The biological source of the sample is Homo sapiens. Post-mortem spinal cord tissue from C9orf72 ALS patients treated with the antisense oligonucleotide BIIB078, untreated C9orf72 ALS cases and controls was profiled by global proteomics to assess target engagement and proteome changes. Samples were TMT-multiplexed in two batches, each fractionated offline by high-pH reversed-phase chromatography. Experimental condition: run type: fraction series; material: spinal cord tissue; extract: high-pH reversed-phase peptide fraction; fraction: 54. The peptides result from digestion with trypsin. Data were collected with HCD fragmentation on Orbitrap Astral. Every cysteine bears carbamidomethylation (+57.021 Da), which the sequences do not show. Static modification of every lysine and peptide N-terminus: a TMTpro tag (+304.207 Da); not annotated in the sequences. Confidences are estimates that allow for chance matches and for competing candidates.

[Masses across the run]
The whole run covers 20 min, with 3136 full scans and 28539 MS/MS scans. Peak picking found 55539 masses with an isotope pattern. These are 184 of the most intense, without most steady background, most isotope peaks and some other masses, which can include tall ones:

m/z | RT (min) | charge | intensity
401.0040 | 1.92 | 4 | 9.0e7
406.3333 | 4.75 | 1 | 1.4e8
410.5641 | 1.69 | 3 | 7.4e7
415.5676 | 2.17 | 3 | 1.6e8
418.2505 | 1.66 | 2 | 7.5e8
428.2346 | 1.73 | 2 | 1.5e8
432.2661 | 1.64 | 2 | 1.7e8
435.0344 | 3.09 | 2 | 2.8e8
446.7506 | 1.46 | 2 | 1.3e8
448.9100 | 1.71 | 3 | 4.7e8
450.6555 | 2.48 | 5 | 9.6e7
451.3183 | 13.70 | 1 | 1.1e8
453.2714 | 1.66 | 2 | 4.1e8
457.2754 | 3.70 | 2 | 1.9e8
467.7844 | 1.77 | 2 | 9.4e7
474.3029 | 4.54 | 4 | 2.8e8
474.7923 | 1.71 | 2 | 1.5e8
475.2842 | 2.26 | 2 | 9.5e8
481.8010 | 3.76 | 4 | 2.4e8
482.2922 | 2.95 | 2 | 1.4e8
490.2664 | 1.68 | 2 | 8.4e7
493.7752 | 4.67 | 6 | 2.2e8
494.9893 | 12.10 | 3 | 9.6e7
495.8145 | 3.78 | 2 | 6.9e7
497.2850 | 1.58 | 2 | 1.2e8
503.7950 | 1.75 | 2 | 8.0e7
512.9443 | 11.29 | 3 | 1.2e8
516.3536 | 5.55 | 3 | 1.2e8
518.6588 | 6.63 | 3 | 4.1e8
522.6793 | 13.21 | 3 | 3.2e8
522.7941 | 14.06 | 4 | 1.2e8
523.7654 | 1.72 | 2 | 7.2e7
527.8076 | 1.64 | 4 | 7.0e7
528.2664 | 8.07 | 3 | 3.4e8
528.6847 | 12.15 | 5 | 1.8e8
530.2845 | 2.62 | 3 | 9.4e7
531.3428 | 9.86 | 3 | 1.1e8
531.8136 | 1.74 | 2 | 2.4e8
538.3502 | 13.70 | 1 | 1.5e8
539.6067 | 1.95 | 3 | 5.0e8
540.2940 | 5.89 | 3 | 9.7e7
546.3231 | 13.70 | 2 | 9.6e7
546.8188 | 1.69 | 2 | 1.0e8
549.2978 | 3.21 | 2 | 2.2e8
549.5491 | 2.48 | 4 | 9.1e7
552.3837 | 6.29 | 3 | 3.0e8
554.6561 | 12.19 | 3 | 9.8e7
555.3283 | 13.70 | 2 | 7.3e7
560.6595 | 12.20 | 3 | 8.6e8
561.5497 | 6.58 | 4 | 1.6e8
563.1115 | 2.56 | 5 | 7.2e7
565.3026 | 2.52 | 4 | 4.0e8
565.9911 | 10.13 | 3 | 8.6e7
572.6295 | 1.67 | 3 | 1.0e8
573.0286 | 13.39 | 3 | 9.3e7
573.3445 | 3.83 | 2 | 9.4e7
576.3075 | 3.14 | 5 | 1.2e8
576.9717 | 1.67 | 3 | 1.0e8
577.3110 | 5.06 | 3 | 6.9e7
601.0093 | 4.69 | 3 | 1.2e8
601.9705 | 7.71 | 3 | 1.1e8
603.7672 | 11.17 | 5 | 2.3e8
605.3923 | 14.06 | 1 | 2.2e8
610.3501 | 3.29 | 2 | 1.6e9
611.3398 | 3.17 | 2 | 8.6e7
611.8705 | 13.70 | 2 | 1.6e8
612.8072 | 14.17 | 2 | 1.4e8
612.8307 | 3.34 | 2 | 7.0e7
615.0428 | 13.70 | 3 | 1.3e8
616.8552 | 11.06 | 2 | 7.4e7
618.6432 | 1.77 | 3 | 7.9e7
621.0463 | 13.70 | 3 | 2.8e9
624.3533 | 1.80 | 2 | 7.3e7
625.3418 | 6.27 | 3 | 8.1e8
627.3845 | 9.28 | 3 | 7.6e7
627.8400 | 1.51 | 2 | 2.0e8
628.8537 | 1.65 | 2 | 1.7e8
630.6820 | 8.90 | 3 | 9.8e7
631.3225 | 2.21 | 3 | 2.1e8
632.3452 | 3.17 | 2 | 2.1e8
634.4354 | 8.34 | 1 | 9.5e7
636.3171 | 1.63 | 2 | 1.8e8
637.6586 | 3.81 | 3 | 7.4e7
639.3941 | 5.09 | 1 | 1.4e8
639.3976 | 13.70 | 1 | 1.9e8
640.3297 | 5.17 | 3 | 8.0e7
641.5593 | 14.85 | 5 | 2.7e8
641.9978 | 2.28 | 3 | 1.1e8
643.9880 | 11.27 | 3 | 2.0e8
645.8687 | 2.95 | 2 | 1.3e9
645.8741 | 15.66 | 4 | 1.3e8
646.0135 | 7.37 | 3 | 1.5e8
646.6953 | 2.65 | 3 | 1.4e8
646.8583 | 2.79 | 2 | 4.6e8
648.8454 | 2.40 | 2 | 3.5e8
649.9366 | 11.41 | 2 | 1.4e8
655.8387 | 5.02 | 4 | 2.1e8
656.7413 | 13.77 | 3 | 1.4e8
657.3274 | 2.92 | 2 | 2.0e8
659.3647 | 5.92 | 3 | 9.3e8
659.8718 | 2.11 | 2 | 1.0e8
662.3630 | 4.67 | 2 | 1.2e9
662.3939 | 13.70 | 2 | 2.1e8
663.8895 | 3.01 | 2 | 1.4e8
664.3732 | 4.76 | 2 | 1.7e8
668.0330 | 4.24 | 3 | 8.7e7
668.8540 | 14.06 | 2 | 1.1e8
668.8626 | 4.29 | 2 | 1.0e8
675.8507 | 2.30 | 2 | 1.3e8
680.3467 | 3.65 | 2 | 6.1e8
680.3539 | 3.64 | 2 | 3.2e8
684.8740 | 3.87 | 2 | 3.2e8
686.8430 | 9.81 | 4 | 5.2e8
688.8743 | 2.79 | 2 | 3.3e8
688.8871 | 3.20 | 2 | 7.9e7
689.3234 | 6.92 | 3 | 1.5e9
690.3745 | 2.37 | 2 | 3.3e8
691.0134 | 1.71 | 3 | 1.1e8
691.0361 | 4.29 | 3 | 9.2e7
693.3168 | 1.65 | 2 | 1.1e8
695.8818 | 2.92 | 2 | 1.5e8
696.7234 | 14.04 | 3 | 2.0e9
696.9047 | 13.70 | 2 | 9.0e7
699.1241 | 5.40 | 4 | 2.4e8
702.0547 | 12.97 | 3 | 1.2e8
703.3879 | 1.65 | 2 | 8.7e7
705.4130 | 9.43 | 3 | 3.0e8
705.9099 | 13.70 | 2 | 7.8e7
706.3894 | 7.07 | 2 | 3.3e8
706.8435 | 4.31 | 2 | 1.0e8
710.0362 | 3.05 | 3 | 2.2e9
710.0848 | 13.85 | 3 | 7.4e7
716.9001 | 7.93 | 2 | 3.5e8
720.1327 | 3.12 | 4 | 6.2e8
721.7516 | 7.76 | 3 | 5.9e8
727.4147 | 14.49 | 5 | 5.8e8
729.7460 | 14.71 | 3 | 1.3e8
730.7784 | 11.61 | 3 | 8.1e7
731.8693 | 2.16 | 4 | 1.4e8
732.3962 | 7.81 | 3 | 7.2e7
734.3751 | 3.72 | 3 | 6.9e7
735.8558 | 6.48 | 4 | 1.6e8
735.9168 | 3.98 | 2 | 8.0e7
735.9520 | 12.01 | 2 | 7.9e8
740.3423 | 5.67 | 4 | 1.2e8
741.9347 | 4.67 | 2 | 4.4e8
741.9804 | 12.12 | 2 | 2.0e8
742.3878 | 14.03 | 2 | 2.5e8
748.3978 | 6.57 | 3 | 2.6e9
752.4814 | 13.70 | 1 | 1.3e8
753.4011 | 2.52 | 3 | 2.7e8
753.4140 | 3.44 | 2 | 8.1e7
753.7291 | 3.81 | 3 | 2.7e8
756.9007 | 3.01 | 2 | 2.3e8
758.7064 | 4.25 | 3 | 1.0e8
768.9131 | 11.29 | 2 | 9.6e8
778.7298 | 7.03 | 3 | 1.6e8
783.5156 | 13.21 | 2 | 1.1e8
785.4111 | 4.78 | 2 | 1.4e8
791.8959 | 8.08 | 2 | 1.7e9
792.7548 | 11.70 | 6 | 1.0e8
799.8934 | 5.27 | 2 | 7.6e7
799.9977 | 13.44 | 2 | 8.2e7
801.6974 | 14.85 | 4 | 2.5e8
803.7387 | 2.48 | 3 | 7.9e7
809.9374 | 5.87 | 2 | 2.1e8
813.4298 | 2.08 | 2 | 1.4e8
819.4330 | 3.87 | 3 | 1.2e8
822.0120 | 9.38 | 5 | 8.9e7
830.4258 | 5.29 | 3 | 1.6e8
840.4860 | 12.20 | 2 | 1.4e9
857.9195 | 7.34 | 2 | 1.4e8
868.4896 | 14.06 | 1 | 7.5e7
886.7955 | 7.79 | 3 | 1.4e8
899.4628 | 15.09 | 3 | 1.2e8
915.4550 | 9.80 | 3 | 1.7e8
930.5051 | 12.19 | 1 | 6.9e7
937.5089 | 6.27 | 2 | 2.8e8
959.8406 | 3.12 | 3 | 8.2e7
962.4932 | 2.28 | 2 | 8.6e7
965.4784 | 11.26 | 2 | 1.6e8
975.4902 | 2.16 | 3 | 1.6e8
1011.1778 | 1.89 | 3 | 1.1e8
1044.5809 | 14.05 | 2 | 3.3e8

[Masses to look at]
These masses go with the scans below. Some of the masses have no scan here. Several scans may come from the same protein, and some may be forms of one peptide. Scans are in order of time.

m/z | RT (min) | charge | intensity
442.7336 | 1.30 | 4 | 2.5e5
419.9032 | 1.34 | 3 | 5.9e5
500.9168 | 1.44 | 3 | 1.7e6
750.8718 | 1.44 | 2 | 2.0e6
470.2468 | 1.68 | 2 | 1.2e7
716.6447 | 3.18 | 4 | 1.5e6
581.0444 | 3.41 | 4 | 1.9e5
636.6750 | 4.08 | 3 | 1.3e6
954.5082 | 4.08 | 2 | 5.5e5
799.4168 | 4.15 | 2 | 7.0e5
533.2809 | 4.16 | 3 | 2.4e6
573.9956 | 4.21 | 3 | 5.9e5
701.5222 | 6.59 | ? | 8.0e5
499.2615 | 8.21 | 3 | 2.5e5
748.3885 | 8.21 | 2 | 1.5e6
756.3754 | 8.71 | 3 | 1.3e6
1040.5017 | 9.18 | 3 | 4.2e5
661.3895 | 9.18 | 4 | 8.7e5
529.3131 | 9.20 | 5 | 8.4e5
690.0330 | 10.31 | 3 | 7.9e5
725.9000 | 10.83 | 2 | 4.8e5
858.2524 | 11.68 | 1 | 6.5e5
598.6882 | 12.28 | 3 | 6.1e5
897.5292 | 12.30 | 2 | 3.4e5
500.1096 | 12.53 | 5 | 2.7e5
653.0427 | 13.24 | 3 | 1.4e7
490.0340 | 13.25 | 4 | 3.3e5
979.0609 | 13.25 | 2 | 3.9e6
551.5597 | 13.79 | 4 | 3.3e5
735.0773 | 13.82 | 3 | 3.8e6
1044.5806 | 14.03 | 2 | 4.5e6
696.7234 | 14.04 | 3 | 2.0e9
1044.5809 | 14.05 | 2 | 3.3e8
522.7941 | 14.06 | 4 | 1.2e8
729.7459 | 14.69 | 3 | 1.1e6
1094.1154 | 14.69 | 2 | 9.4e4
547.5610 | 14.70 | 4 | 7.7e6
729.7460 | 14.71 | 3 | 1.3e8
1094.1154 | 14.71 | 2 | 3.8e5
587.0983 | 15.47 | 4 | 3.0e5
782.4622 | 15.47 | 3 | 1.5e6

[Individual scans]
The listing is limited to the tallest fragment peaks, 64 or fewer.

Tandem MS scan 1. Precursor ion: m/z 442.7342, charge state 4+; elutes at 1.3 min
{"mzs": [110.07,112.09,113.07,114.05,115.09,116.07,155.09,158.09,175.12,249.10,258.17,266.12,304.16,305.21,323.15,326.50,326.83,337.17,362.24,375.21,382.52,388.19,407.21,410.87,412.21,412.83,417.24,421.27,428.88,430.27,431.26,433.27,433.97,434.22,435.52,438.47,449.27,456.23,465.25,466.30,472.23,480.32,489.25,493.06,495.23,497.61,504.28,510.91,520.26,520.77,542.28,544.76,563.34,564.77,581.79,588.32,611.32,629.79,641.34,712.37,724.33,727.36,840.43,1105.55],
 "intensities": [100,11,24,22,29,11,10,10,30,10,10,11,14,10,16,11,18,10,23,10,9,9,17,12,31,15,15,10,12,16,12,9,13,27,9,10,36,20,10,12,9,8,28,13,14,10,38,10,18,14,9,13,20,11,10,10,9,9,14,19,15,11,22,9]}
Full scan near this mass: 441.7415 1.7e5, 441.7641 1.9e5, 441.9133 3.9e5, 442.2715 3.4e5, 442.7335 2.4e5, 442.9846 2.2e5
Interpreted peaks:
  110.07 imm. H
  112.09 imm. R-NH3
  158.09 y1-NH3
  175.12 y1
  266.12 int(HQ)
  304.16 y2
  305.21 cleaved tag
  326.50 y8+++
  362.24 b1
  412.21 y7-NH3++
  417.24 y3
  421.27 a2
  431.26 b2-H2O
  438.47 precursor-NH3++++
  449.27 b2
  456.23 b6-NH3++
  489.25 y8++
  504.28 y4
  520.26 b7-NH3++
  544.76 y9-H2O++
  641.34 y5
  712.37 y6
  840.43 y7
Interpretation: GSRGQ[Deamidated]HQAHSLER (prob. 75%); else GSRGQHQAHSLER via the M+1 peak (prob. 15%)
From: Myelin proteolipid protein (PLP1, P60201)

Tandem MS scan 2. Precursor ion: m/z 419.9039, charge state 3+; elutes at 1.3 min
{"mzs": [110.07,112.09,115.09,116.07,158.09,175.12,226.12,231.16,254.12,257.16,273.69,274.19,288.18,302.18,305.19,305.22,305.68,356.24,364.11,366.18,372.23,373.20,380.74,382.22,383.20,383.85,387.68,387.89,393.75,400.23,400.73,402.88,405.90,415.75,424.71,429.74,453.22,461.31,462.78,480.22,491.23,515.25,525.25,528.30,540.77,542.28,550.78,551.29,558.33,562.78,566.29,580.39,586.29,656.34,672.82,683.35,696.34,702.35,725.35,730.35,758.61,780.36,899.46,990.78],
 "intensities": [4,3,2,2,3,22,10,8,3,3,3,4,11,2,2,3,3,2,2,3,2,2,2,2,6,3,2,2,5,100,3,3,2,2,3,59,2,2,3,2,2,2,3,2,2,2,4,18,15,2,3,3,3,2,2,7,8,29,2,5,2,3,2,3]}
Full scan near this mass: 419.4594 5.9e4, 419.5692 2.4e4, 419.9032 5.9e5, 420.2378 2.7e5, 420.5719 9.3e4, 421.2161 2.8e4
Interpreted peaks:
  112.09 imm. R-NH3
  158.09 y1-NH3
  175.12 y1
  226.12 int(PQ)
  231.16 b1++
  288.18 b2++
  305.22 cleaved tag
  372.23 b4++
  383.20 y3-NH3
  400.23 y3
  429.74 b5++
  461.31 b1
  515.25 y4
  558.33 b2-NH3
  586.29 y5
  683.35 y6
  780.36 y7-NH3
Interpretation: RNPADPQR (prob. 99%)
From: EGF-containing fibulin-like extracellular matrix protein 1 (EFEMP1, Q12805)

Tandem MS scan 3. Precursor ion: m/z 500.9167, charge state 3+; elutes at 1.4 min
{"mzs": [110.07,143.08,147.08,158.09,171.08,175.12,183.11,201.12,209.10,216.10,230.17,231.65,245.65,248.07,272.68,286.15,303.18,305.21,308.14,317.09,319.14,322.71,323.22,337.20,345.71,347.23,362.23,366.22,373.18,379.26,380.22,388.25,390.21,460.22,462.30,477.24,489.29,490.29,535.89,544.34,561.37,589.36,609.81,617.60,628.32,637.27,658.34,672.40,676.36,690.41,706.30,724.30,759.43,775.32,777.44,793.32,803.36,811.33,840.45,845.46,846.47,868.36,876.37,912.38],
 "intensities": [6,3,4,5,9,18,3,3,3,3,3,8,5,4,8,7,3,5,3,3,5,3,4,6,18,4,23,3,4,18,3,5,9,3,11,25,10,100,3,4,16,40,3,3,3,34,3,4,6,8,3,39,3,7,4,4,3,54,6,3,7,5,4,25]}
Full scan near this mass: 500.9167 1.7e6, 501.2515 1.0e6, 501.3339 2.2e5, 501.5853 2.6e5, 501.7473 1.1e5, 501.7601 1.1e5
Interpreted peaks:
  158.09 y1-NH3
  175.12 y1
  183.11 int(VT-H2O)
  201.12 int(VT)
  216.10 int(SQ)
  286.15 y2-NH3
  303.18 y2
  305.21 cleaved tag
  319.14 y5++
  362.23 b1
  373.18 y3-NH3
  390.21 y3
  460.22 y4-NH3
  462.30 a2
  477.24 y4
  490.29 b2
  561.37 a3
  589.36 b3
  637.27 y5
  672.40 b4-H2O
  690.41 b4
  706.30 y6-H2O
  724.30 y6
  759.43 b5-H2O
  777.44 b5
  793.32 y7-H2O
  811.33 y7
  912.38 y8
Interpretation: GQVTSSCSSQR (prob. 99%)
From: Glucose 1,6-bisphosphate synthase (PGM2L1, Q6PCE3)

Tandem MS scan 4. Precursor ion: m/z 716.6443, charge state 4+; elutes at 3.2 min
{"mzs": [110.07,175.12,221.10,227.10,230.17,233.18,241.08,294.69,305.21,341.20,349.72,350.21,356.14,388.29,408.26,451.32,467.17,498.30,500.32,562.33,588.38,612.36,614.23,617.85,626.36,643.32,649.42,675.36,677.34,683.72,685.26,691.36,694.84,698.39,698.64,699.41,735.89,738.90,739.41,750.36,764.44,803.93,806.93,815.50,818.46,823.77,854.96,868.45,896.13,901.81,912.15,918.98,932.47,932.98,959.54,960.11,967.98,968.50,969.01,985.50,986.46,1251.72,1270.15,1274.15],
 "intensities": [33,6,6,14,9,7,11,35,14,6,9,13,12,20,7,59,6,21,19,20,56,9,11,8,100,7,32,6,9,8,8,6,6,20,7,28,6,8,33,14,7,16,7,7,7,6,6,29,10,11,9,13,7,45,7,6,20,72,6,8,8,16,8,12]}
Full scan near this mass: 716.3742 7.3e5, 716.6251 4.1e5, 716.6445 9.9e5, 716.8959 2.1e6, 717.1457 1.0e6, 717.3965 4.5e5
Interpreted peaks:
  110.07 imm. H
  227.10 int(PE)
  294.69 y2++
  305.21 cleaved tag
  350.21 y3-NH3++
  356.14 int(PEE)
  408.26 y4++
  451.32 y1
  498.30 b3++
  500.32 y6++
  562.33 b4++
  588.38 y2
  614.23 int(PEEEE)
  617.85 b5-NH3++
  626.36 b5++
  685.26 int(PEEEEA)
  699.41 y3-NH3
  739.41 b7++
  803.93 b8++
  806.93 y11++
  815.50 y4
  868.45 b9++
  932.98 b10++
  968.50 b11++
  1251.72 b5
Interpretation: KEEQQPEEEEALVQHK (prob. 99%)
From: WD repeat-containing protein 91 (WDR91, A4D1P6)

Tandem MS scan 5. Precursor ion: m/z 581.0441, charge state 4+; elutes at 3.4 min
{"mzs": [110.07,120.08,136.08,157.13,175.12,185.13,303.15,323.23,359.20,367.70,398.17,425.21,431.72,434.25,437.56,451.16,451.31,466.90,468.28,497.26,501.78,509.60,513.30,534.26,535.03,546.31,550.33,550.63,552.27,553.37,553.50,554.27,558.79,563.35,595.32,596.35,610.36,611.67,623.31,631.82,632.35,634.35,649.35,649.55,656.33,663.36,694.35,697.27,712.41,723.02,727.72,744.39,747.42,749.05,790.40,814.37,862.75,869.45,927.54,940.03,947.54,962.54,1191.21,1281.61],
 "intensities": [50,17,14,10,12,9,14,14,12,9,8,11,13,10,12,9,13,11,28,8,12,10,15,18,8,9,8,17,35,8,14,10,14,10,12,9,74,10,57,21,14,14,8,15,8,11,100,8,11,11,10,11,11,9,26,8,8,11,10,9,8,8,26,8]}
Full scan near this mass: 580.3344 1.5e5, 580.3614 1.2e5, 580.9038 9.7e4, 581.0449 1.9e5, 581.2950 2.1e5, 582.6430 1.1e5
Interpreted peaks:
  110.07 imm. H
  175.12 y1
  513.30 y4
  534.26 b2-H2O
  552.27 b2
  595.32 a3
  610.36 y5
  623.31 b3
  656.33 y11-NH3++
  694.35 b4
  747.42 y6
  947.54 y8
Interpretation: CSAALADEDHSLHPPLQR (prob. 90%)
From: WD repeat and FYVE domain-containing protein 3 (WDFY3, Q8IZQ1)

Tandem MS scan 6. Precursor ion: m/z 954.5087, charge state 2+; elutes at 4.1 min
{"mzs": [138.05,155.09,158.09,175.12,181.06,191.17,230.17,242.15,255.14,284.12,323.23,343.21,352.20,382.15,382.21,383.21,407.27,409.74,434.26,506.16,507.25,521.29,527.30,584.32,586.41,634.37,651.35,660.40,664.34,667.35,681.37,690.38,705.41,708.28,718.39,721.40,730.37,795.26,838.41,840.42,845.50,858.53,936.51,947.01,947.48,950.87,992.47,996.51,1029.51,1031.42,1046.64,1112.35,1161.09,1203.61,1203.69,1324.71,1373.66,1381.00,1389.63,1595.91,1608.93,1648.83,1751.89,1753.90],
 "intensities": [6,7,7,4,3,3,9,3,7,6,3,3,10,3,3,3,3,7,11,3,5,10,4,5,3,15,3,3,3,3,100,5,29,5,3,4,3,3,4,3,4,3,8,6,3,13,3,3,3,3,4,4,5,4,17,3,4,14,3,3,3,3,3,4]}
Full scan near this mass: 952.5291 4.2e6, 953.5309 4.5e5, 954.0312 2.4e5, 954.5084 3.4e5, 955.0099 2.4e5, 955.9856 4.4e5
Interpreted peaks:
  158.09 y1-NH3
  175.12 y1
  255.14 y2-NH3
  284.12 int(PAD)
  434.26 b1
  507.25 int(PGPASP)
  521.29 b2
  527.30 y5
  584.32 y6
  634.37 b3
  664.34 y7-NH3
  681.37 y7
  705.41 b4
  1203.61 y13
  1324.71 b11
Interpretation: ESLAPAAPADPGPASPR (prob. 99%)
From: N-terminal EF-hand calcium-binding protein 2 (NECAB2, Q7Z6G3)

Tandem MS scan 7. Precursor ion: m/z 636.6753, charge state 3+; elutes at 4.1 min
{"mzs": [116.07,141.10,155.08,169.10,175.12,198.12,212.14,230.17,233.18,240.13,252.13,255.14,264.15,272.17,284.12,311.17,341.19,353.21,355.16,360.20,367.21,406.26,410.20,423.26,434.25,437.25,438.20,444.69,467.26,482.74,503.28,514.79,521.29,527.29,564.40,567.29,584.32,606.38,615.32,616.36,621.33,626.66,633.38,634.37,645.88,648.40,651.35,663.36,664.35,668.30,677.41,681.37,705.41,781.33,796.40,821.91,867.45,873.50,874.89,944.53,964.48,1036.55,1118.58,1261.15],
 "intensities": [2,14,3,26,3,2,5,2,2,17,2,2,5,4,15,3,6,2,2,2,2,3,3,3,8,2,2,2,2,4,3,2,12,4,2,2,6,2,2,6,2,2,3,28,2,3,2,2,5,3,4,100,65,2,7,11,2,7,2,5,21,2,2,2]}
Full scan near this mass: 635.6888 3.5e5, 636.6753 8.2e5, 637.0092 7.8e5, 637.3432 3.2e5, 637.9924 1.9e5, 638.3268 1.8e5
Same neutral mass as scan 6, in a different charge state and at about the same time. The peaks in common include scan 6's b1, b2, b3, b4, y1, y5, y6 and y7.
Interpreted peaks:
  141.10 int(AP-CO)
  155.08 int(PG)
  169.10 int(AP)
  175.12 y1
  240.13 int(APA)
  252.13 int(PGP)
  255.14 y2-NH3
  264.15 y5++
  272.17 y2
  284.12 int(PAD)
  311.17 int(APAA)
  341.19 y7++
  355.16 int(APAD)
  406.26 a1
  410.20 int(PGPAS)
  434.25 b1
  438.20 int(PADPG)
  482.74 y10++
  503.28 b2-H2O
  521.29 b2
  527.29 y5
  567.29 y6-NH3
  584.32 y6
  606.38 a3
  616.36 b3-H2O
  634.37 b3
  663.36 y7-H2O
  664.35 y7-NH3
  677.41 a4
  681.37 y7
  705.41 b4
  796.40 y8
  873.50 b6
  944.53 b7
  964.48 y10
Interpretation: ESLAPAAPADPGPASPR (prob. 99%)
From: N-terminal EF-hand calcium-binding protein 2 (NECAB2, Q7Z6G3)

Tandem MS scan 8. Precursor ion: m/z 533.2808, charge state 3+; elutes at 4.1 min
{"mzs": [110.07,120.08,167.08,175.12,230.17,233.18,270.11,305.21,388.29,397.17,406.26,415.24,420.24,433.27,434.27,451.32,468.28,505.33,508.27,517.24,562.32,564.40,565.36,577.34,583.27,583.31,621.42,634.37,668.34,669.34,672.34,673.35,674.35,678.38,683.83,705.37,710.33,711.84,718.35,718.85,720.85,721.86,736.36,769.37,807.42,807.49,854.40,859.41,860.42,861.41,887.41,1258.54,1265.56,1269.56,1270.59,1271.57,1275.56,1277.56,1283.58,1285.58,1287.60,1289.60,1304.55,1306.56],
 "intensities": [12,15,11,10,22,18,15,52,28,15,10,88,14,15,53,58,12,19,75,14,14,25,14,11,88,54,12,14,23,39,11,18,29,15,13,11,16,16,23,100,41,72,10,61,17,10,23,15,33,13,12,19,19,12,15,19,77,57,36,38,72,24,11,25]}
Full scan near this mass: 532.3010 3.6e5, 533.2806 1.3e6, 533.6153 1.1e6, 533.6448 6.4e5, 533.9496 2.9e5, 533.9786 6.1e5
Interpreted peaks:
  305.21 cleaved tag
  415.24 y4++
  451.32 y1
  468.28 b1
  508.27 y6++
  565.36 y2
  583.31 b2
  769.37 b4
Interpretation: YDADLENK + a sodium ion in place of a proton (+21.982 Da) (site open) (prob. 90%)
From: Transgelin-3 (TAGLN3, Q9UI15)

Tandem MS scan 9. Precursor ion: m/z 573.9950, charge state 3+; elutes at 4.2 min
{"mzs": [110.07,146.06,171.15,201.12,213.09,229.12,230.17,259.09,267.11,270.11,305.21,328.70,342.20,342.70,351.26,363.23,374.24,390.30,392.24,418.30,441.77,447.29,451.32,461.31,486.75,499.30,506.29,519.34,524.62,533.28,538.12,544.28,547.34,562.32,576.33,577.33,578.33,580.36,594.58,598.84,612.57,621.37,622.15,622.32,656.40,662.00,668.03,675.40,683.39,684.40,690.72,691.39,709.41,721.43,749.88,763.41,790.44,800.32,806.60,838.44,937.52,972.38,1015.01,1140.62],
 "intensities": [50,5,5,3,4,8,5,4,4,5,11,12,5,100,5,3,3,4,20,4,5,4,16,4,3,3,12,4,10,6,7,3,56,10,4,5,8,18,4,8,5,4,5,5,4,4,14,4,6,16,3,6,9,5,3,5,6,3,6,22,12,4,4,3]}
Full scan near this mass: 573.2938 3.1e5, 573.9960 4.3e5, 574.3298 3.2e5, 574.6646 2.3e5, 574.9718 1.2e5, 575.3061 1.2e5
Interpreted peaks:
  110.07 imm. H
  201.12 int(VE-CO)
  229.12 int(VE)
  259.09 int(EE)
  267.11 int(EH)
  305.21 cleaved tag
  342.70 b3++
  390.30 a1
  392.24 b4++
  418.30 b1
  441.77 b5++
  451.32 y1
  506.29 b6++
  519.34 a2
  547.34 b2
  580.36 y2
  656.40 a3
  684.40 b3
  691.39 y3-H2O
  709.41 y3
  838.44 y4
  937.52 y5
  1140.62 b7
Interpretation: LEHVVEEEK (prob. 99%)
From: Replication factor C subunit 5 (RFC5, P40937)

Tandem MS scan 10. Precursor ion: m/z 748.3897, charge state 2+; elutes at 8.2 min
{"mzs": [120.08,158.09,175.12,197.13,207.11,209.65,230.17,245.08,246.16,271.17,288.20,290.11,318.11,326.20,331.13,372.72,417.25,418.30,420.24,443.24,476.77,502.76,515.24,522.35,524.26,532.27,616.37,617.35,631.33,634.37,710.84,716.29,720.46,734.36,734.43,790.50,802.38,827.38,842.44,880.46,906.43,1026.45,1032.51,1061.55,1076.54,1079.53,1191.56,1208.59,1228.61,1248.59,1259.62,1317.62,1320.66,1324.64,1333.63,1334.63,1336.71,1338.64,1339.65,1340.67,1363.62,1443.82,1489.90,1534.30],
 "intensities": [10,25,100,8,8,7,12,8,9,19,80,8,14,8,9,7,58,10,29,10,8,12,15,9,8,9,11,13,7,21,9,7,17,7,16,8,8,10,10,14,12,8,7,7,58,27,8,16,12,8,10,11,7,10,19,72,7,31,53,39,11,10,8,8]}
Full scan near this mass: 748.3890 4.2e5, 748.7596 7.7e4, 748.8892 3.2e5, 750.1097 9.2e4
Interpreted peaks:
  158.09 y1-NH3
  175.12 y1
  245.08 int(DE)
  271.17 y2-NH3
  288.20 y2
  318.11 int(MAD)
  417.25 y3
  420.24 b1
  515.24 y4-NH3
  532.27 y4
  616.37 b3-H2O
  634.37 b3
  734.36 y6
  1076.54 y9
  1079.53 b7
  1191.56 b8-NH3
  1208.59 b8
Interpretation: DLTQMADELR (prob. 99%)
From: N-alpha-acetyltransferase 10 (NAA10, P41227)

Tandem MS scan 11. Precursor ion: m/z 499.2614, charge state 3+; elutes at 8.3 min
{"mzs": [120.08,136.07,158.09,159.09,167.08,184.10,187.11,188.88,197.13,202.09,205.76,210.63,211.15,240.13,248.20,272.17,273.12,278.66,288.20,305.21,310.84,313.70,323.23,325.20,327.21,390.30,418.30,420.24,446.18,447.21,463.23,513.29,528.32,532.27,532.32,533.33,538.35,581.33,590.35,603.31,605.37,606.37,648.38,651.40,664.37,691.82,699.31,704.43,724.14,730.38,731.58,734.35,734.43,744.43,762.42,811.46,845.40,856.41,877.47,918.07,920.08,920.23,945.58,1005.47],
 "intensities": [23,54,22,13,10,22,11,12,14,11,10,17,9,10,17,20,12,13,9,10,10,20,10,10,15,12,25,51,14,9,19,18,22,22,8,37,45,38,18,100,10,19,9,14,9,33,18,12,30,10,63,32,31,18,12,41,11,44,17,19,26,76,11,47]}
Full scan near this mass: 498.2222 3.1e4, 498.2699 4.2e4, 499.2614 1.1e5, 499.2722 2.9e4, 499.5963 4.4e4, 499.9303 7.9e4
The same neutral mass as scan 10, in a different charge state and at about the same time. The peaks in common include that scan's b1, y2, y4 and y6.
Interpreted peaks:
  158.09 y1-NH3
  288.20 y2
  305.21 cleaved tag
  420.24 b1
  532.27 y4
  533.33 b2
  603.31 y5
  734.35 y6
  734.43 a4
  744.43 b4-H2O
  762.42 b4
  845.40 y7-NH3
Interpretation: DLTQMADELR (prob. 99%)
From: N-alpha-acetyltransferase 10 (NAA10, P41227)

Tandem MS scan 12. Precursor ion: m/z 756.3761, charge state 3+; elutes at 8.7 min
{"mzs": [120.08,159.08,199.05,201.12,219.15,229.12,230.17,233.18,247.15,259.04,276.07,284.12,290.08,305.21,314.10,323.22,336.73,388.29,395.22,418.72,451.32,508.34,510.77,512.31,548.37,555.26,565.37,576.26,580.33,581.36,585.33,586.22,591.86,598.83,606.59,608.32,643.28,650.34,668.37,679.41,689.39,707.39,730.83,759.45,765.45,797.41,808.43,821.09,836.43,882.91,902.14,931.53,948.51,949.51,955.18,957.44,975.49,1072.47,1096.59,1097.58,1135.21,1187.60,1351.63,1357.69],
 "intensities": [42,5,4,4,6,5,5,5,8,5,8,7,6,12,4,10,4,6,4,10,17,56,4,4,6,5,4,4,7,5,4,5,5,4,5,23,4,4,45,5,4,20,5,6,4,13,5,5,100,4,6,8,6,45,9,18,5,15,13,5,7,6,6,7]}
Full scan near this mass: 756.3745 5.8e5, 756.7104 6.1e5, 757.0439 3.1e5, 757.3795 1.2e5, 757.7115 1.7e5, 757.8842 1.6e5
Interpreted peaks:
  120.08 imm. F
  201.12 int(EV-CO)
  219.15 int(FV-CO)
  229.12 int(EV)
  247.15 int(FV)
  276.07 int(DC)
  290.08 int(CE)
  305.21 cleaved tag
  451.32 y1
  508.34 y2
  580.33 a3
  608.32 b3
  668.37 y3
  707.39 b4
  797.41 y4
  808.43 a5
  836.43 b5
  949.51 b6
  957.44 y5
  1072.47 y6
  1096.59 b7
Interpretation: SSEVEIFVDCECGK (prob. 99%)
From: Tryptophan 5-hydroxylase 2 (TPH2, Q8IWU9)

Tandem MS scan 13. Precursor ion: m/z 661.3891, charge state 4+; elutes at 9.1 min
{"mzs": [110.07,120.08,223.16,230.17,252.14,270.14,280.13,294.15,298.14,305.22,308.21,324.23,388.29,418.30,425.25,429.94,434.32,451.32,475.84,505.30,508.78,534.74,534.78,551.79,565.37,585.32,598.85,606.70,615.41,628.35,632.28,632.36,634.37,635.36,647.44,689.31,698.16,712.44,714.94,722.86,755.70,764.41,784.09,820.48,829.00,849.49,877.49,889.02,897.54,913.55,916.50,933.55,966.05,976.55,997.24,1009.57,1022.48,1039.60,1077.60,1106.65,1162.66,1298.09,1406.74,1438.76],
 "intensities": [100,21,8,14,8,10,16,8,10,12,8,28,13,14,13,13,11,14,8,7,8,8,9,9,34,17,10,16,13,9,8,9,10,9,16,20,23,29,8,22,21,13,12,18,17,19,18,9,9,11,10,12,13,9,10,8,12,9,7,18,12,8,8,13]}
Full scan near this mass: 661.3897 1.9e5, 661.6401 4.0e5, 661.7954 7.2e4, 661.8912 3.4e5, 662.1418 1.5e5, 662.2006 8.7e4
Interpreted peaks:
  110.07 imm. H
  120.08 imm. F
  305.22 cleaved tag
  324.23 y3++
  418.30 b1
  425.25 b4++
  451.32 y1
  565.37 b2
  632.36 b13+++
  647.44 y3
  712.44 b3
  714.94 y10++
  820.48 y12-NH3++
  829.00 y12++
  849.49 b4
  889.02 y13-NH3++
  897.54 y13++
  966.05 y14++
  1039.60 y15++
Interpretation: IFFHHLDNLRPSLTPVK (prob. 99%)
From: WD repeat and FYVE domain-containing protein 3 (WDFY3, Q8IZQ1)

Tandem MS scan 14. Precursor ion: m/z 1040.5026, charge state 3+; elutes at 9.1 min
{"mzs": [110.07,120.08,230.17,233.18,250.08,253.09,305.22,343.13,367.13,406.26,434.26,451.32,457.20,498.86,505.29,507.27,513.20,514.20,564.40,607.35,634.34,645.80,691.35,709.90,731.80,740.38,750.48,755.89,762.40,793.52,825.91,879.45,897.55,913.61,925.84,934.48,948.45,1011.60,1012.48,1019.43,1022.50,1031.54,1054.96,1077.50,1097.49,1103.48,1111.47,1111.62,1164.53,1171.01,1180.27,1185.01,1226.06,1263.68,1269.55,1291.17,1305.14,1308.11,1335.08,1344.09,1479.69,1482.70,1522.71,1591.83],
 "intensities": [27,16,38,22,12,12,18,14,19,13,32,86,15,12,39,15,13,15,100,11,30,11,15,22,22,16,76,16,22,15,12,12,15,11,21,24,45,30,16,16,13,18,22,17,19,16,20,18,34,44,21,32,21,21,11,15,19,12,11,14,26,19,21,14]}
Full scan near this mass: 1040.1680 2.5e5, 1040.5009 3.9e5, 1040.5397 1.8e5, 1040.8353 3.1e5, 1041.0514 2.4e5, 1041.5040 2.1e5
Interpreted peaks:
  110.07 imm. H
  120.08 imm. F
  253.09 int(HN[Deamidated])
  367.13 int(HN[Deamidated]N)
  406.26 a1
  434.26 b1
  451.32 y1
  505.29 b2
  564.40 y2
  634.34 b3
  691.35 b4
  750.48 y3
  762.40 b5
  897.55 y4
  934.48 y13++
  948.45 b7
  1011.60 y5
  1012.48 y15-H2O++
  1077.50 b8
  1111.47 b19++
  1164.53 b9
  1185.01 b20++
  1263.68 y7
  1269.55 b21-NH3++
Interpretation: EAEGAGEESSGVDTMTHN[Deamidated]NFWLK via the M+1 peak (prob. 85%)
From: Sorting nexin-4 (SNX4, O95219)

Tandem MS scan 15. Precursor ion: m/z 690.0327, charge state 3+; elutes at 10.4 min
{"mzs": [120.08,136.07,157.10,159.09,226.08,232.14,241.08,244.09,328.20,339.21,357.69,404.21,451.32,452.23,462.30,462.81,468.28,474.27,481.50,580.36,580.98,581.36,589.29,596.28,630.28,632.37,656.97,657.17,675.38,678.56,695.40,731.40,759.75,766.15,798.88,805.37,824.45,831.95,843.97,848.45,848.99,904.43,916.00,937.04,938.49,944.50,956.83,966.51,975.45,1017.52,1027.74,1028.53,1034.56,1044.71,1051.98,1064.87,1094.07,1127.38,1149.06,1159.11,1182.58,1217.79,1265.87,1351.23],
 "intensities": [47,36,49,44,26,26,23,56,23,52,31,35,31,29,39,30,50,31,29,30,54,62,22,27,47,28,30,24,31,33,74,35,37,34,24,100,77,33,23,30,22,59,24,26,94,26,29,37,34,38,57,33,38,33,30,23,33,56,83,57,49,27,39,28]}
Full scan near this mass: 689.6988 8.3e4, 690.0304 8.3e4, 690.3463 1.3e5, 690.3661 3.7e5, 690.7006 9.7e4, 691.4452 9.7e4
Interpreted peaks:
  136.07 imm. Y
  232.14 y2
  328.20 y3-NH3
  468.28 b1
  474.27 y4
  581.36 b2
  589.29 y5
  695.40 b3
  805.37 y7
  824.45 b4
  904.43 y8
  938.49 b5
  1017.52 y9
  1034.56 b6-NH3
Interpretation: YINENLIVN[Deamidated]TDELGR (prob. 95%)
From: T-complex protein 1 subunit alpha (TCP1, P17987)

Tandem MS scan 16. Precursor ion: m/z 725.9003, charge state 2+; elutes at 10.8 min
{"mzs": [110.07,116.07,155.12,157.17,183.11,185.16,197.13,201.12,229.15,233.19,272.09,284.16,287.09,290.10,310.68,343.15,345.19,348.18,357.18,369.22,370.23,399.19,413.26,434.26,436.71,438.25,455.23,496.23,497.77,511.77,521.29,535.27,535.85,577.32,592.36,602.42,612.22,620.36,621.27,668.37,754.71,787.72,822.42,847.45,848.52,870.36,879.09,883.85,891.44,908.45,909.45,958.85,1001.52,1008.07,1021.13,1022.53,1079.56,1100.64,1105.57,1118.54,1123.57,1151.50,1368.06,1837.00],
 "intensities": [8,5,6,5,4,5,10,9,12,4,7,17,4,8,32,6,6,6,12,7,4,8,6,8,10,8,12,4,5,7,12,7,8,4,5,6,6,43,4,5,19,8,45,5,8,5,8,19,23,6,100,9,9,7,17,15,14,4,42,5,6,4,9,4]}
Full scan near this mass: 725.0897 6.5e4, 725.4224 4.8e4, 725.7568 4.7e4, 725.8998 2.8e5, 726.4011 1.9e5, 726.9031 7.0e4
Interpreted peaks:
  116.07 y1
  183.11 int(SI-H2O)
  201.12 int(SI)
  229.15 y2
  272.09 int(SDS-H2O)
  290.10 int(SDS)
  434.26 b1
  521.29 b2
  592.36 a3
  620.36 b3
  822.42 b5
  891.44 b6-H2O
  909.45 b6
  1022.53 b7
  1105.57 b8-H2O
  1123.57 b8
Interpretation: ESVSDSITVLP (prob. 99%)
From: Protein CutA (CUTA, O60888)

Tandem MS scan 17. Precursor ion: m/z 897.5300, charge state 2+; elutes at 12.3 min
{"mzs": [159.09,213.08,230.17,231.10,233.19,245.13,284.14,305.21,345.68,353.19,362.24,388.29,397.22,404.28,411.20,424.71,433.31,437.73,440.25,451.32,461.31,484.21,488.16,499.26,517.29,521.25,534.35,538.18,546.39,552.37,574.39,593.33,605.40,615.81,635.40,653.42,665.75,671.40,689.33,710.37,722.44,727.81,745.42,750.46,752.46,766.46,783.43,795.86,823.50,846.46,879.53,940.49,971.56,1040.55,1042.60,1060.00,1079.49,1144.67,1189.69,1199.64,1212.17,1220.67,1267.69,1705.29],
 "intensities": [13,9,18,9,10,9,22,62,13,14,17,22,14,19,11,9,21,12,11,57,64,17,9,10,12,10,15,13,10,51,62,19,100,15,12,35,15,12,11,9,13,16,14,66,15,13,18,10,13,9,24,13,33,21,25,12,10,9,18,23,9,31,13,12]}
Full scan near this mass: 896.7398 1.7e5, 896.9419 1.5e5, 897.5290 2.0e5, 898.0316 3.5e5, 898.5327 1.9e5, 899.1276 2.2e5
Interpreted peaks:
  159.09 imm. W
  305.21 cleaved tag
  362.24 b1
  397.22 int(LPW)
  433.31 a2
  451.32 y1
  461.31 b2
  546.39 a3
  574.39 b3
  605.40 y3
  653.42 b4-H2O
  752.46 y4
  823.50 y5
  971.56 b6
  1042.60 b7
  1189.69 b8
  1220.67 y8
Interpretation: GVLPWNAFPGK (prob. 99%)
From: Myelin proteolipid protein (PLP1, P60201)

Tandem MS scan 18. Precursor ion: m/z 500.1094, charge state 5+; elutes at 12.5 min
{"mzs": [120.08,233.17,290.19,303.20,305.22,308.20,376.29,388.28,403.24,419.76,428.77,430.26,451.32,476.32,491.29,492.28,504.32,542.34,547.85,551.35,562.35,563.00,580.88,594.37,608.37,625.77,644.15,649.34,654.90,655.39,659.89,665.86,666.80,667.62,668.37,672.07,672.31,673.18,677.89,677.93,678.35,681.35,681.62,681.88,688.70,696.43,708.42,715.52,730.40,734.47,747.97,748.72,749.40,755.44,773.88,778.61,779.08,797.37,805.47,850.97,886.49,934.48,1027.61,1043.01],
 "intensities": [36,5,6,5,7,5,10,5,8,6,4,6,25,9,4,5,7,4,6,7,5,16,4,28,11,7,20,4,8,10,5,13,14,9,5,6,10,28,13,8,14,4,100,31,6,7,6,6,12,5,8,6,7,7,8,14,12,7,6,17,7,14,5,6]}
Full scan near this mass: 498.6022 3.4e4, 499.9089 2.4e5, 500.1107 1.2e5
Interpreted peaks:
  120.08 imm. F
  290.19 y2++
  305.22 cleaved tag
  308.20 int(PPI)
  403.24 y4++
  451.32 y1
  504.32 int(PPIPV)
  551.35 b2
  562.35 y2-NH3
  594.37 b5++
  608.37 b3
  654.90 y9++
  708.42 y3
  747.97 b8++
  755.44 b4
  805.47 y4
Interpretation: VFGFKPPIPVPEQK via the M+1 peak (prob. 99%)
From: Glucose 1,6-bisphosphate synthase (PGM2L1, Q6PCE3)

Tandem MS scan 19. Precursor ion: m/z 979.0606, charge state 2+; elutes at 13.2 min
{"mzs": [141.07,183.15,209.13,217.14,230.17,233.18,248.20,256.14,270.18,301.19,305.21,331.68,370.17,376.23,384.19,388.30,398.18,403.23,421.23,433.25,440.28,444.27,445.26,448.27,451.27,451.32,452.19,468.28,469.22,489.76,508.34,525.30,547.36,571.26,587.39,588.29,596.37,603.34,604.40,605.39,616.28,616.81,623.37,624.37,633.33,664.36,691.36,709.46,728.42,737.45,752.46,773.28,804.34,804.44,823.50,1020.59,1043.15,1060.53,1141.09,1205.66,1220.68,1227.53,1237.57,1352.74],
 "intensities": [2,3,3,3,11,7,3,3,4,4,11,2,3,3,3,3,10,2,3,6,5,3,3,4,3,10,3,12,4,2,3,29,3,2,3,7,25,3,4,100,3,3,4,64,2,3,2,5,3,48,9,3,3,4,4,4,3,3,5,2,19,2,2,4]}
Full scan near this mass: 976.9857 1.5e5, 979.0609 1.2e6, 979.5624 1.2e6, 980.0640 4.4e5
Against scan 17, this peptide measures about 163.06 Da heavier. Recurring here: scan 17's y1, y3, y4, y5 and y8. Moved by the same mass: that scan's b1 to 525.30 (b2 here), b2 to 624.37 (b3 here), b3 to 737.45 (b4 here), b7 to 1205.66 (b8 here), b8 to 1352.74 (b9 here).
Interpreted peaks:
  270.18 int(GVL)
  305.21 cleaved tag
  398.18 int(PWN)
  440.28 a1
  451.32 y1
  468.28 b1
  469.22 int(PWNA)
  508.34 y2
  525.30 b2
  587.39 y3-H2O
  596.37 a3
  605.39 y3
  624.37 b3
  737.45 b4
  752.46 y4
  823.50 y5
  1020.59 b6
  1205.66 b8
  1220.68 y8
  1352.74 b9
Interpretation: YGVLPWNAFPGK (prob. 99%)
From: Myelin proteolipid protein (PLP1, P60201)

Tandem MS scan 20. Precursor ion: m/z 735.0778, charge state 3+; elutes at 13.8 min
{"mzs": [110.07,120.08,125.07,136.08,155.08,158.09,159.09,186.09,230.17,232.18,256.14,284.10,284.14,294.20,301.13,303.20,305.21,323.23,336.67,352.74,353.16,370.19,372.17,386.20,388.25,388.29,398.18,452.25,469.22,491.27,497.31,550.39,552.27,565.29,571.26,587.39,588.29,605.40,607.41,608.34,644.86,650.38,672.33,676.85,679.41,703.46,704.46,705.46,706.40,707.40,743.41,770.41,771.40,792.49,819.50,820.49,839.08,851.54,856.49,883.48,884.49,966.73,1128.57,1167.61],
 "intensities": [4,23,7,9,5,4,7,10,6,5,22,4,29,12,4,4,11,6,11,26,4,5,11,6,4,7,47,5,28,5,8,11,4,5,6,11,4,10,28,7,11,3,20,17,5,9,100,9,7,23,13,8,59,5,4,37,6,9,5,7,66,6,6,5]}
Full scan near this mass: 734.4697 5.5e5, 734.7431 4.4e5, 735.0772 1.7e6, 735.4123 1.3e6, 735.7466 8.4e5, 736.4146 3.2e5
Interpreted peaks:
  120.08 imm. F
  136.08 imm. Y
  155.08 int(PG)
  158.09 int(NA-CO)
  159.09 imm. W
  186.09 int(NA)
  256.14 int(PW-CO)
  284.14 int(PW)
  301.13 int(WN)
  305.21 cleaved tag
  352.74 y4++
  372.17 int(WNA)
  398.18 int(PWN)
  452.25 b1
  469.22 int(PWNA)
  550.39 y2
  587.39 int(PGK)
  607.41 y3
  608.34 b3-CH4SO
  672.33 b3
  704.46 y4
  707.40 b4-CH4SO
  743.41 a4
  771.40 b4
  820.49 b5-CH4SO
  851.54 y5
  856.49 a5
  884.49 b5
  1167.61 b7
Interpretation: M[Oxidation]YGVLPWNAFPGKV (prob. 99%)
From: Myelin proteolipid protein (PLP1, P60201)

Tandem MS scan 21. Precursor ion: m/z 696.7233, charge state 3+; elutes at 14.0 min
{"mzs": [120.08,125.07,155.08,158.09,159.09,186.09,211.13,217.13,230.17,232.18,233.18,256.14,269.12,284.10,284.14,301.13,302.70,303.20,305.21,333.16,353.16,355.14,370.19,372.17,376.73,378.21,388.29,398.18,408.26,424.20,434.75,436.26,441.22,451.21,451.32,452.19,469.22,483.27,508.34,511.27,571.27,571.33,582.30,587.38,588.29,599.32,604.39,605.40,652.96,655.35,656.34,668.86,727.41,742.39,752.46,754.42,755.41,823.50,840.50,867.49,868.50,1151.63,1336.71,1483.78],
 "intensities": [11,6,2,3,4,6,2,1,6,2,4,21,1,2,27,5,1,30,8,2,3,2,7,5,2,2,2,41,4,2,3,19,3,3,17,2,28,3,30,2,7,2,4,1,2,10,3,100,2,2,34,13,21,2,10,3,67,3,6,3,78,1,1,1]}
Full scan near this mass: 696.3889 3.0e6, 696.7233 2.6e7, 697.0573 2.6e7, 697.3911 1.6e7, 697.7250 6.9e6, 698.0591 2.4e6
Compared with scan 19, this peptide measures about 131.04 Da heavier. Recurring here: that scan's y1, y2, y3, y4 and y5. Shifted by that mass: that scan's b1 to 599.32 (b2 here), b2 to 656.34 (b3 here), b3 to 755.41 (b4 here), b4 to 868.50 (b5 here), b6 to 1151.63 (b7 here).
Interpreted peaks:
  120.08 imm. F
  155.08 int(PG)
  158.09 int(NA-CO)
  159.09 imm. W
  186.09 int(NA)
  256.14 int(PW-CO)
  284.14 int(PW)
  301.13 int(WN)
  303.20 y3++
  305.21 cleaved tag
  333.16 int(NAF)
  372.17 int(WNA)
  376.73 y4++
  398.18 int(PWN)
  408.26 a1
  436.26 b1
  451.32 y1
  469.22 int(PWNA)
  508.34 y2
  511.27 int(LPWN)
  571.33 a2
  587.38 y3-H2O
  599.32 b2
  605.40 y3
  656.34 b3
  727.41 a4
  752.46 y4
  755.41 b4
  823.50 y5
  840.50 a5
  868.50 b5
  1151.63 b7
  1336.71 b9
  1483.78 b10
Interpretation: MYGVLPWNAFPGK (prob. 99%)
From: Myelin proteolipid protein (PLP1, P60201)

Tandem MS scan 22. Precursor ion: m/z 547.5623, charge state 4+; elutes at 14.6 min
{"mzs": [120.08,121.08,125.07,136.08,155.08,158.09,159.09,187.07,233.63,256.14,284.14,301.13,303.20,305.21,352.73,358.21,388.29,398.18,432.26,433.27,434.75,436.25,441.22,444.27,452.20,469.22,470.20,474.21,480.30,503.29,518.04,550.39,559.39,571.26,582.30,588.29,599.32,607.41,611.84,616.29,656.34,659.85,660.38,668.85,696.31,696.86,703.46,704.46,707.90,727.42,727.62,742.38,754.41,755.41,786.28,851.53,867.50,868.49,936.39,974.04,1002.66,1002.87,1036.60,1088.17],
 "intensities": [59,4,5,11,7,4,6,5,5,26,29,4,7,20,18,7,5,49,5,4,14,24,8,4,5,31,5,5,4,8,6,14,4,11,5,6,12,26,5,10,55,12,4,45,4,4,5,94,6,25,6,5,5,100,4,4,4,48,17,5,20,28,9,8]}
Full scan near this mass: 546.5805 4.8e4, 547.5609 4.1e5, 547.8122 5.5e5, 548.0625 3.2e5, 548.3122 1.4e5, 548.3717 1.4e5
Against scan 20, the neutral mass is about 15.99 Da lighter. Shared peaks include that scan's y2, y3, y4, y4++ and y5. Shifted by that mass: that scan's b1 to 436.25, b3 to 656.34, b4 to 755.41, b5 to 868.49.
Interpreted peaks:
  120.08 imm. F
  136.08 imm. Y
  155.08 int(PG)
  159.09 imm. W
  256.14 int(PW-CO)
  284.14 int(PW)
  301.13 int(WN)
  305.21 cleaved tag
  352.73 y4++
  398.18 int(PWN)
  436.25 b1
  469.22 int(PWNA)
  550.39 y2
  599.32 b2
  607.41 y3
  611.84 y8++
  616.29 int(PWNAF)
  656.34 b3
  660.38 y9++
  704.46 y4
  755.41 b4
  851.53 y5
  868.49 b5
  1036.60 y7
Interpretation: MYGVLPWNAFPGKV (prob. 99%)
From: Myelin proteolipid protein (PLP1, P60201)

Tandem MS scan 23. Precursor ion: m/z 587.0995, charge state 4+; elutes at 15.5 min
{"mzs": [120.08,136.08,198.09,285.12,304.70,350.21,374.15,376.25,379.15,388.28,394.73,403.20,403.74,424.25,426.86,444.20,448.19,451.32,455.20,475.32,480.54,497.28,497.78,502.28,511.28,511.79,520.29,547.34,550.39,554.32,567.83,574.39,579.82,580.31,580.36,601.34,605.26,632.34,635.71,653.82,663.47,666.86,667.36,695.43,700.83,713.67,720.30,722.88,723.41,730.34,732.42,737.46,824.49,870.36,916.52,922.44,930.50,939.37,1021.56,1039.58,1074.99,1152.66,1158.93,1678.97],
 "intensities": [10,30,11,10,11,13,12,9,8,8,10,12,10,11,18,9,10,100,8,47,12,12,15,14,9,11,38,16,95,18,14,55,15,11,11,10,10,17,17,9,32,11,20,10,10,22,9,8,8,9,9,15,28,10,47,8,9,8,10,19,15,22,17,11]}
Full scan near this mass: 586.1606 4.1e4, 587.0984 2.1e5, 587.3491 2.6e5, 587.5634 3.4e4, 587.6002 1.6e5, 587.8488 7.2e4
Interpreted peaks:
  136.08 imm. Y
  376.25 b1
  403.20 int(SIMA)
  451.32 y1
  475.32 b2
  550.39 y2
  574.39 b3
  663.47 y3
  695.43 y10-H2O++
  737.46 b4
  824.49 b5
  1021.56 b7-H2O
  1039.58 b7
  1152.66 b8
Interpretation: AVVYSNTIQSIMAIVK (prob. 99%)
From: Guanine nucleotide-binding protein G(i) subunit alpha-2 (GNAI2, P04899)

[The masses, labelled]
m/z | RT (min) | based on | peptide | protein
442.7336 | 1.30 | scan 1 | GSRGQ[Deamidated]HQAHSLER (uncertain) | PLP1
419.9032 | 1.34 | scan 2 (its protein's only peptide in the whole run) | RNPADPQR | EFEMP1 (rests on one peptide)
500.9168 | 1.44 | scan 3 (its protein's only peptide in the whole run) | GQVTSSCSSQR | PGM2L1 (rests on one peptide)
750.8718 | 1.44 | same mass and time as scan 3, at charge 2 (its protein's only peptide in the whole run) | GQVTSSCSSQR | PGM2L1 (rests on one peptide)
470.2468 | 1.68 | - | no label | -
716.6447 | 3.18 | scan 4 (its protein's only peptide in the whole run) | KEEQQPEEEEALVQHK | WDR91 (rests on one peptide)
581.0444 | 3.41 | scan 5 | CSAALADEDHSLHPPLQR | WDFY3
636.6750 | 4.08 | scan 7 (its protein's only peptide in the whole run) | ESLAPAAPADPGPASPR | NECAB2 (rests on one peptide)
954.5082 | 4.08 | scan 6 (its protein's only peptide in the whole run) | ESLAPAAPADPGPASPR | NECAB2 (rests on one peptide)
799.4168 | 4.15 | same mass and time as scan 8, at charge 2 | YDADLENK with a sodium ion in place of a proton (+21.982 Da) (unlocalised) | TAGLN3
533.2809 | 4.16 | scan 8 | YDADLENK with a sodium ion in place of a proton (+21.982 Da); the site is not settled | TAGLN3
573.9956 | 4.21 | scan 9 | LEHVVEEEK | RFC5
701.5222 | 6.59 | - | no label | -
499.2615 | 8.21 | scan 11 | DLTQMADELR | NAA10
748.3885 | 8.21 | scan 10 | DLTQMADELR | NAA10
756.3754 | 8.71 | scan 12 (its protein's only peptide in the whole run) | SSEVEIFVDCECGK | TPH2 (rests on one peptide)
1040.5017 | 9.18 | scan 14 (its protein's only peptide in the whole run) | EAEGAGEESSGVDTMTHN[Deamidated]NFWLK via the M+1 peak | SNX4 (rests on one peptide)
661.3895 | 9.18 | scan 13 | IFFHHLDNLRPSLTPVK | WDFY3
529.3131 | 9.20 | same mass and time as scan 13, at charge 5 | IFFHHLDNLRPSLTPVK | WDFY3
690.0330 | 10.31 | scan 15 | YINENLIVN[Deamidated]TDELGR | TCP1
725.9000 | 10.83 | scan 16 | ESVSDSITVLP | CUTA
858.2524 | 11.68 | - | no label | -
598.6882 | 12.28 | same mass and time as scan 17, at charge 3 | GVLPWNAFPGK | PLP1
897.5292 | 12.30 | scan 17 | GVLPWNAFPGK | PLP1
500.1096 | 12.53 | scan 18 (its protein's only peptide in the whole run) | VFGFKPPIPVPEQK via the M+1 peak | PGM2L1 (rests on one peptide)
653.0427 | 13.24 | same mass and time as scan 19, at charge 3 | YGVLPWNAFPGK | PLP1
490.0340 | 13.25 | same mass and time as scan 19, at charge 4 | YGVLPWNAFPGK | PLP1
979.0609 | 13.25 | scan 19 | YGVLPWNAFPGK | PLP1
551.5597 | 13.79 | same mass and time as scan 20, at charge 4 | M[Oxidation]YGVLPWNAFPGKV | PLP1
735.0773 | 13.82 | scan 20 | M[Oxidation]YGVLPWNAFPGKV | PLP1
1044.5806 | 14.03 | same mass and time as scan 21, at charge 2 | MYGVLPWNAFPGK | PLP1
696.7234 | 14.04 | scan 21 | MYGVLPWNAFPGK | PLP1
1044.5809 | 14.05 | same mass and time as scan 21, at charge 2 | MYGVLPWNAFPGK | PLP1
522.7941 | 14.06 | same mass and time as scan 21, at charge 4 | MYGVLPWNAFPGK | PLP1
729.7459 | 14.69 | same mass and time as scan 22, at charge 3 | MYGVLPWNAFPGKV | PLP1
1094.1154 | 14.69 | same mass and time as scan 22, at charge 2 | MYGVLPWNAFPGKV | PLP1
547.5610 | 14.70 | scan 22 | MYGVLPWNAFPGKV | PLP1
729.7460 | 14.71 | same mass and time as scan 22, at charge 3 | MYGVLPWNAFPGKV | PLP1
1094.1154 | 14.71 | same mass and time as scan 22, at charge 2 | MYGVLPWNAFPGKV | PLP1
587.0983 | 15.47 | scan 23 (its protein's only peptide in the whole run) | AVVYSNTIQSIMAIVK | GNAI2 (rests on one peptide)
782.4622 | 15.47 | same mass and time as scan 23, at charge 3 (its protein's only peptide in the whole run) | AVVYSNTIQSIMAIVK | GNAI2 (rests on one peptide)

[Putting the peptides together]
- Scans 1, 17, 19, 20, 21 and 22: 5 peptides of Myelin proteolipid protein (PLP1, P60201). These scans cover residues 125-137 and 206-219 of its 277 residues.
- Scans 3 and 18: 2 peptides of Glucose 1,6-bisphosphate synthase (PGM2L1, Q6PCE3). These scans cover residues 119-129 and 279-292 of its 622 residues.
- Scans 5 and 13: 2 peptides of WD repeat and FYVE domain-containing protein 3 (WDFY3, Q8IZQ1). These scans cover residues 908-925 and 3000-3016 of its 3526 residues.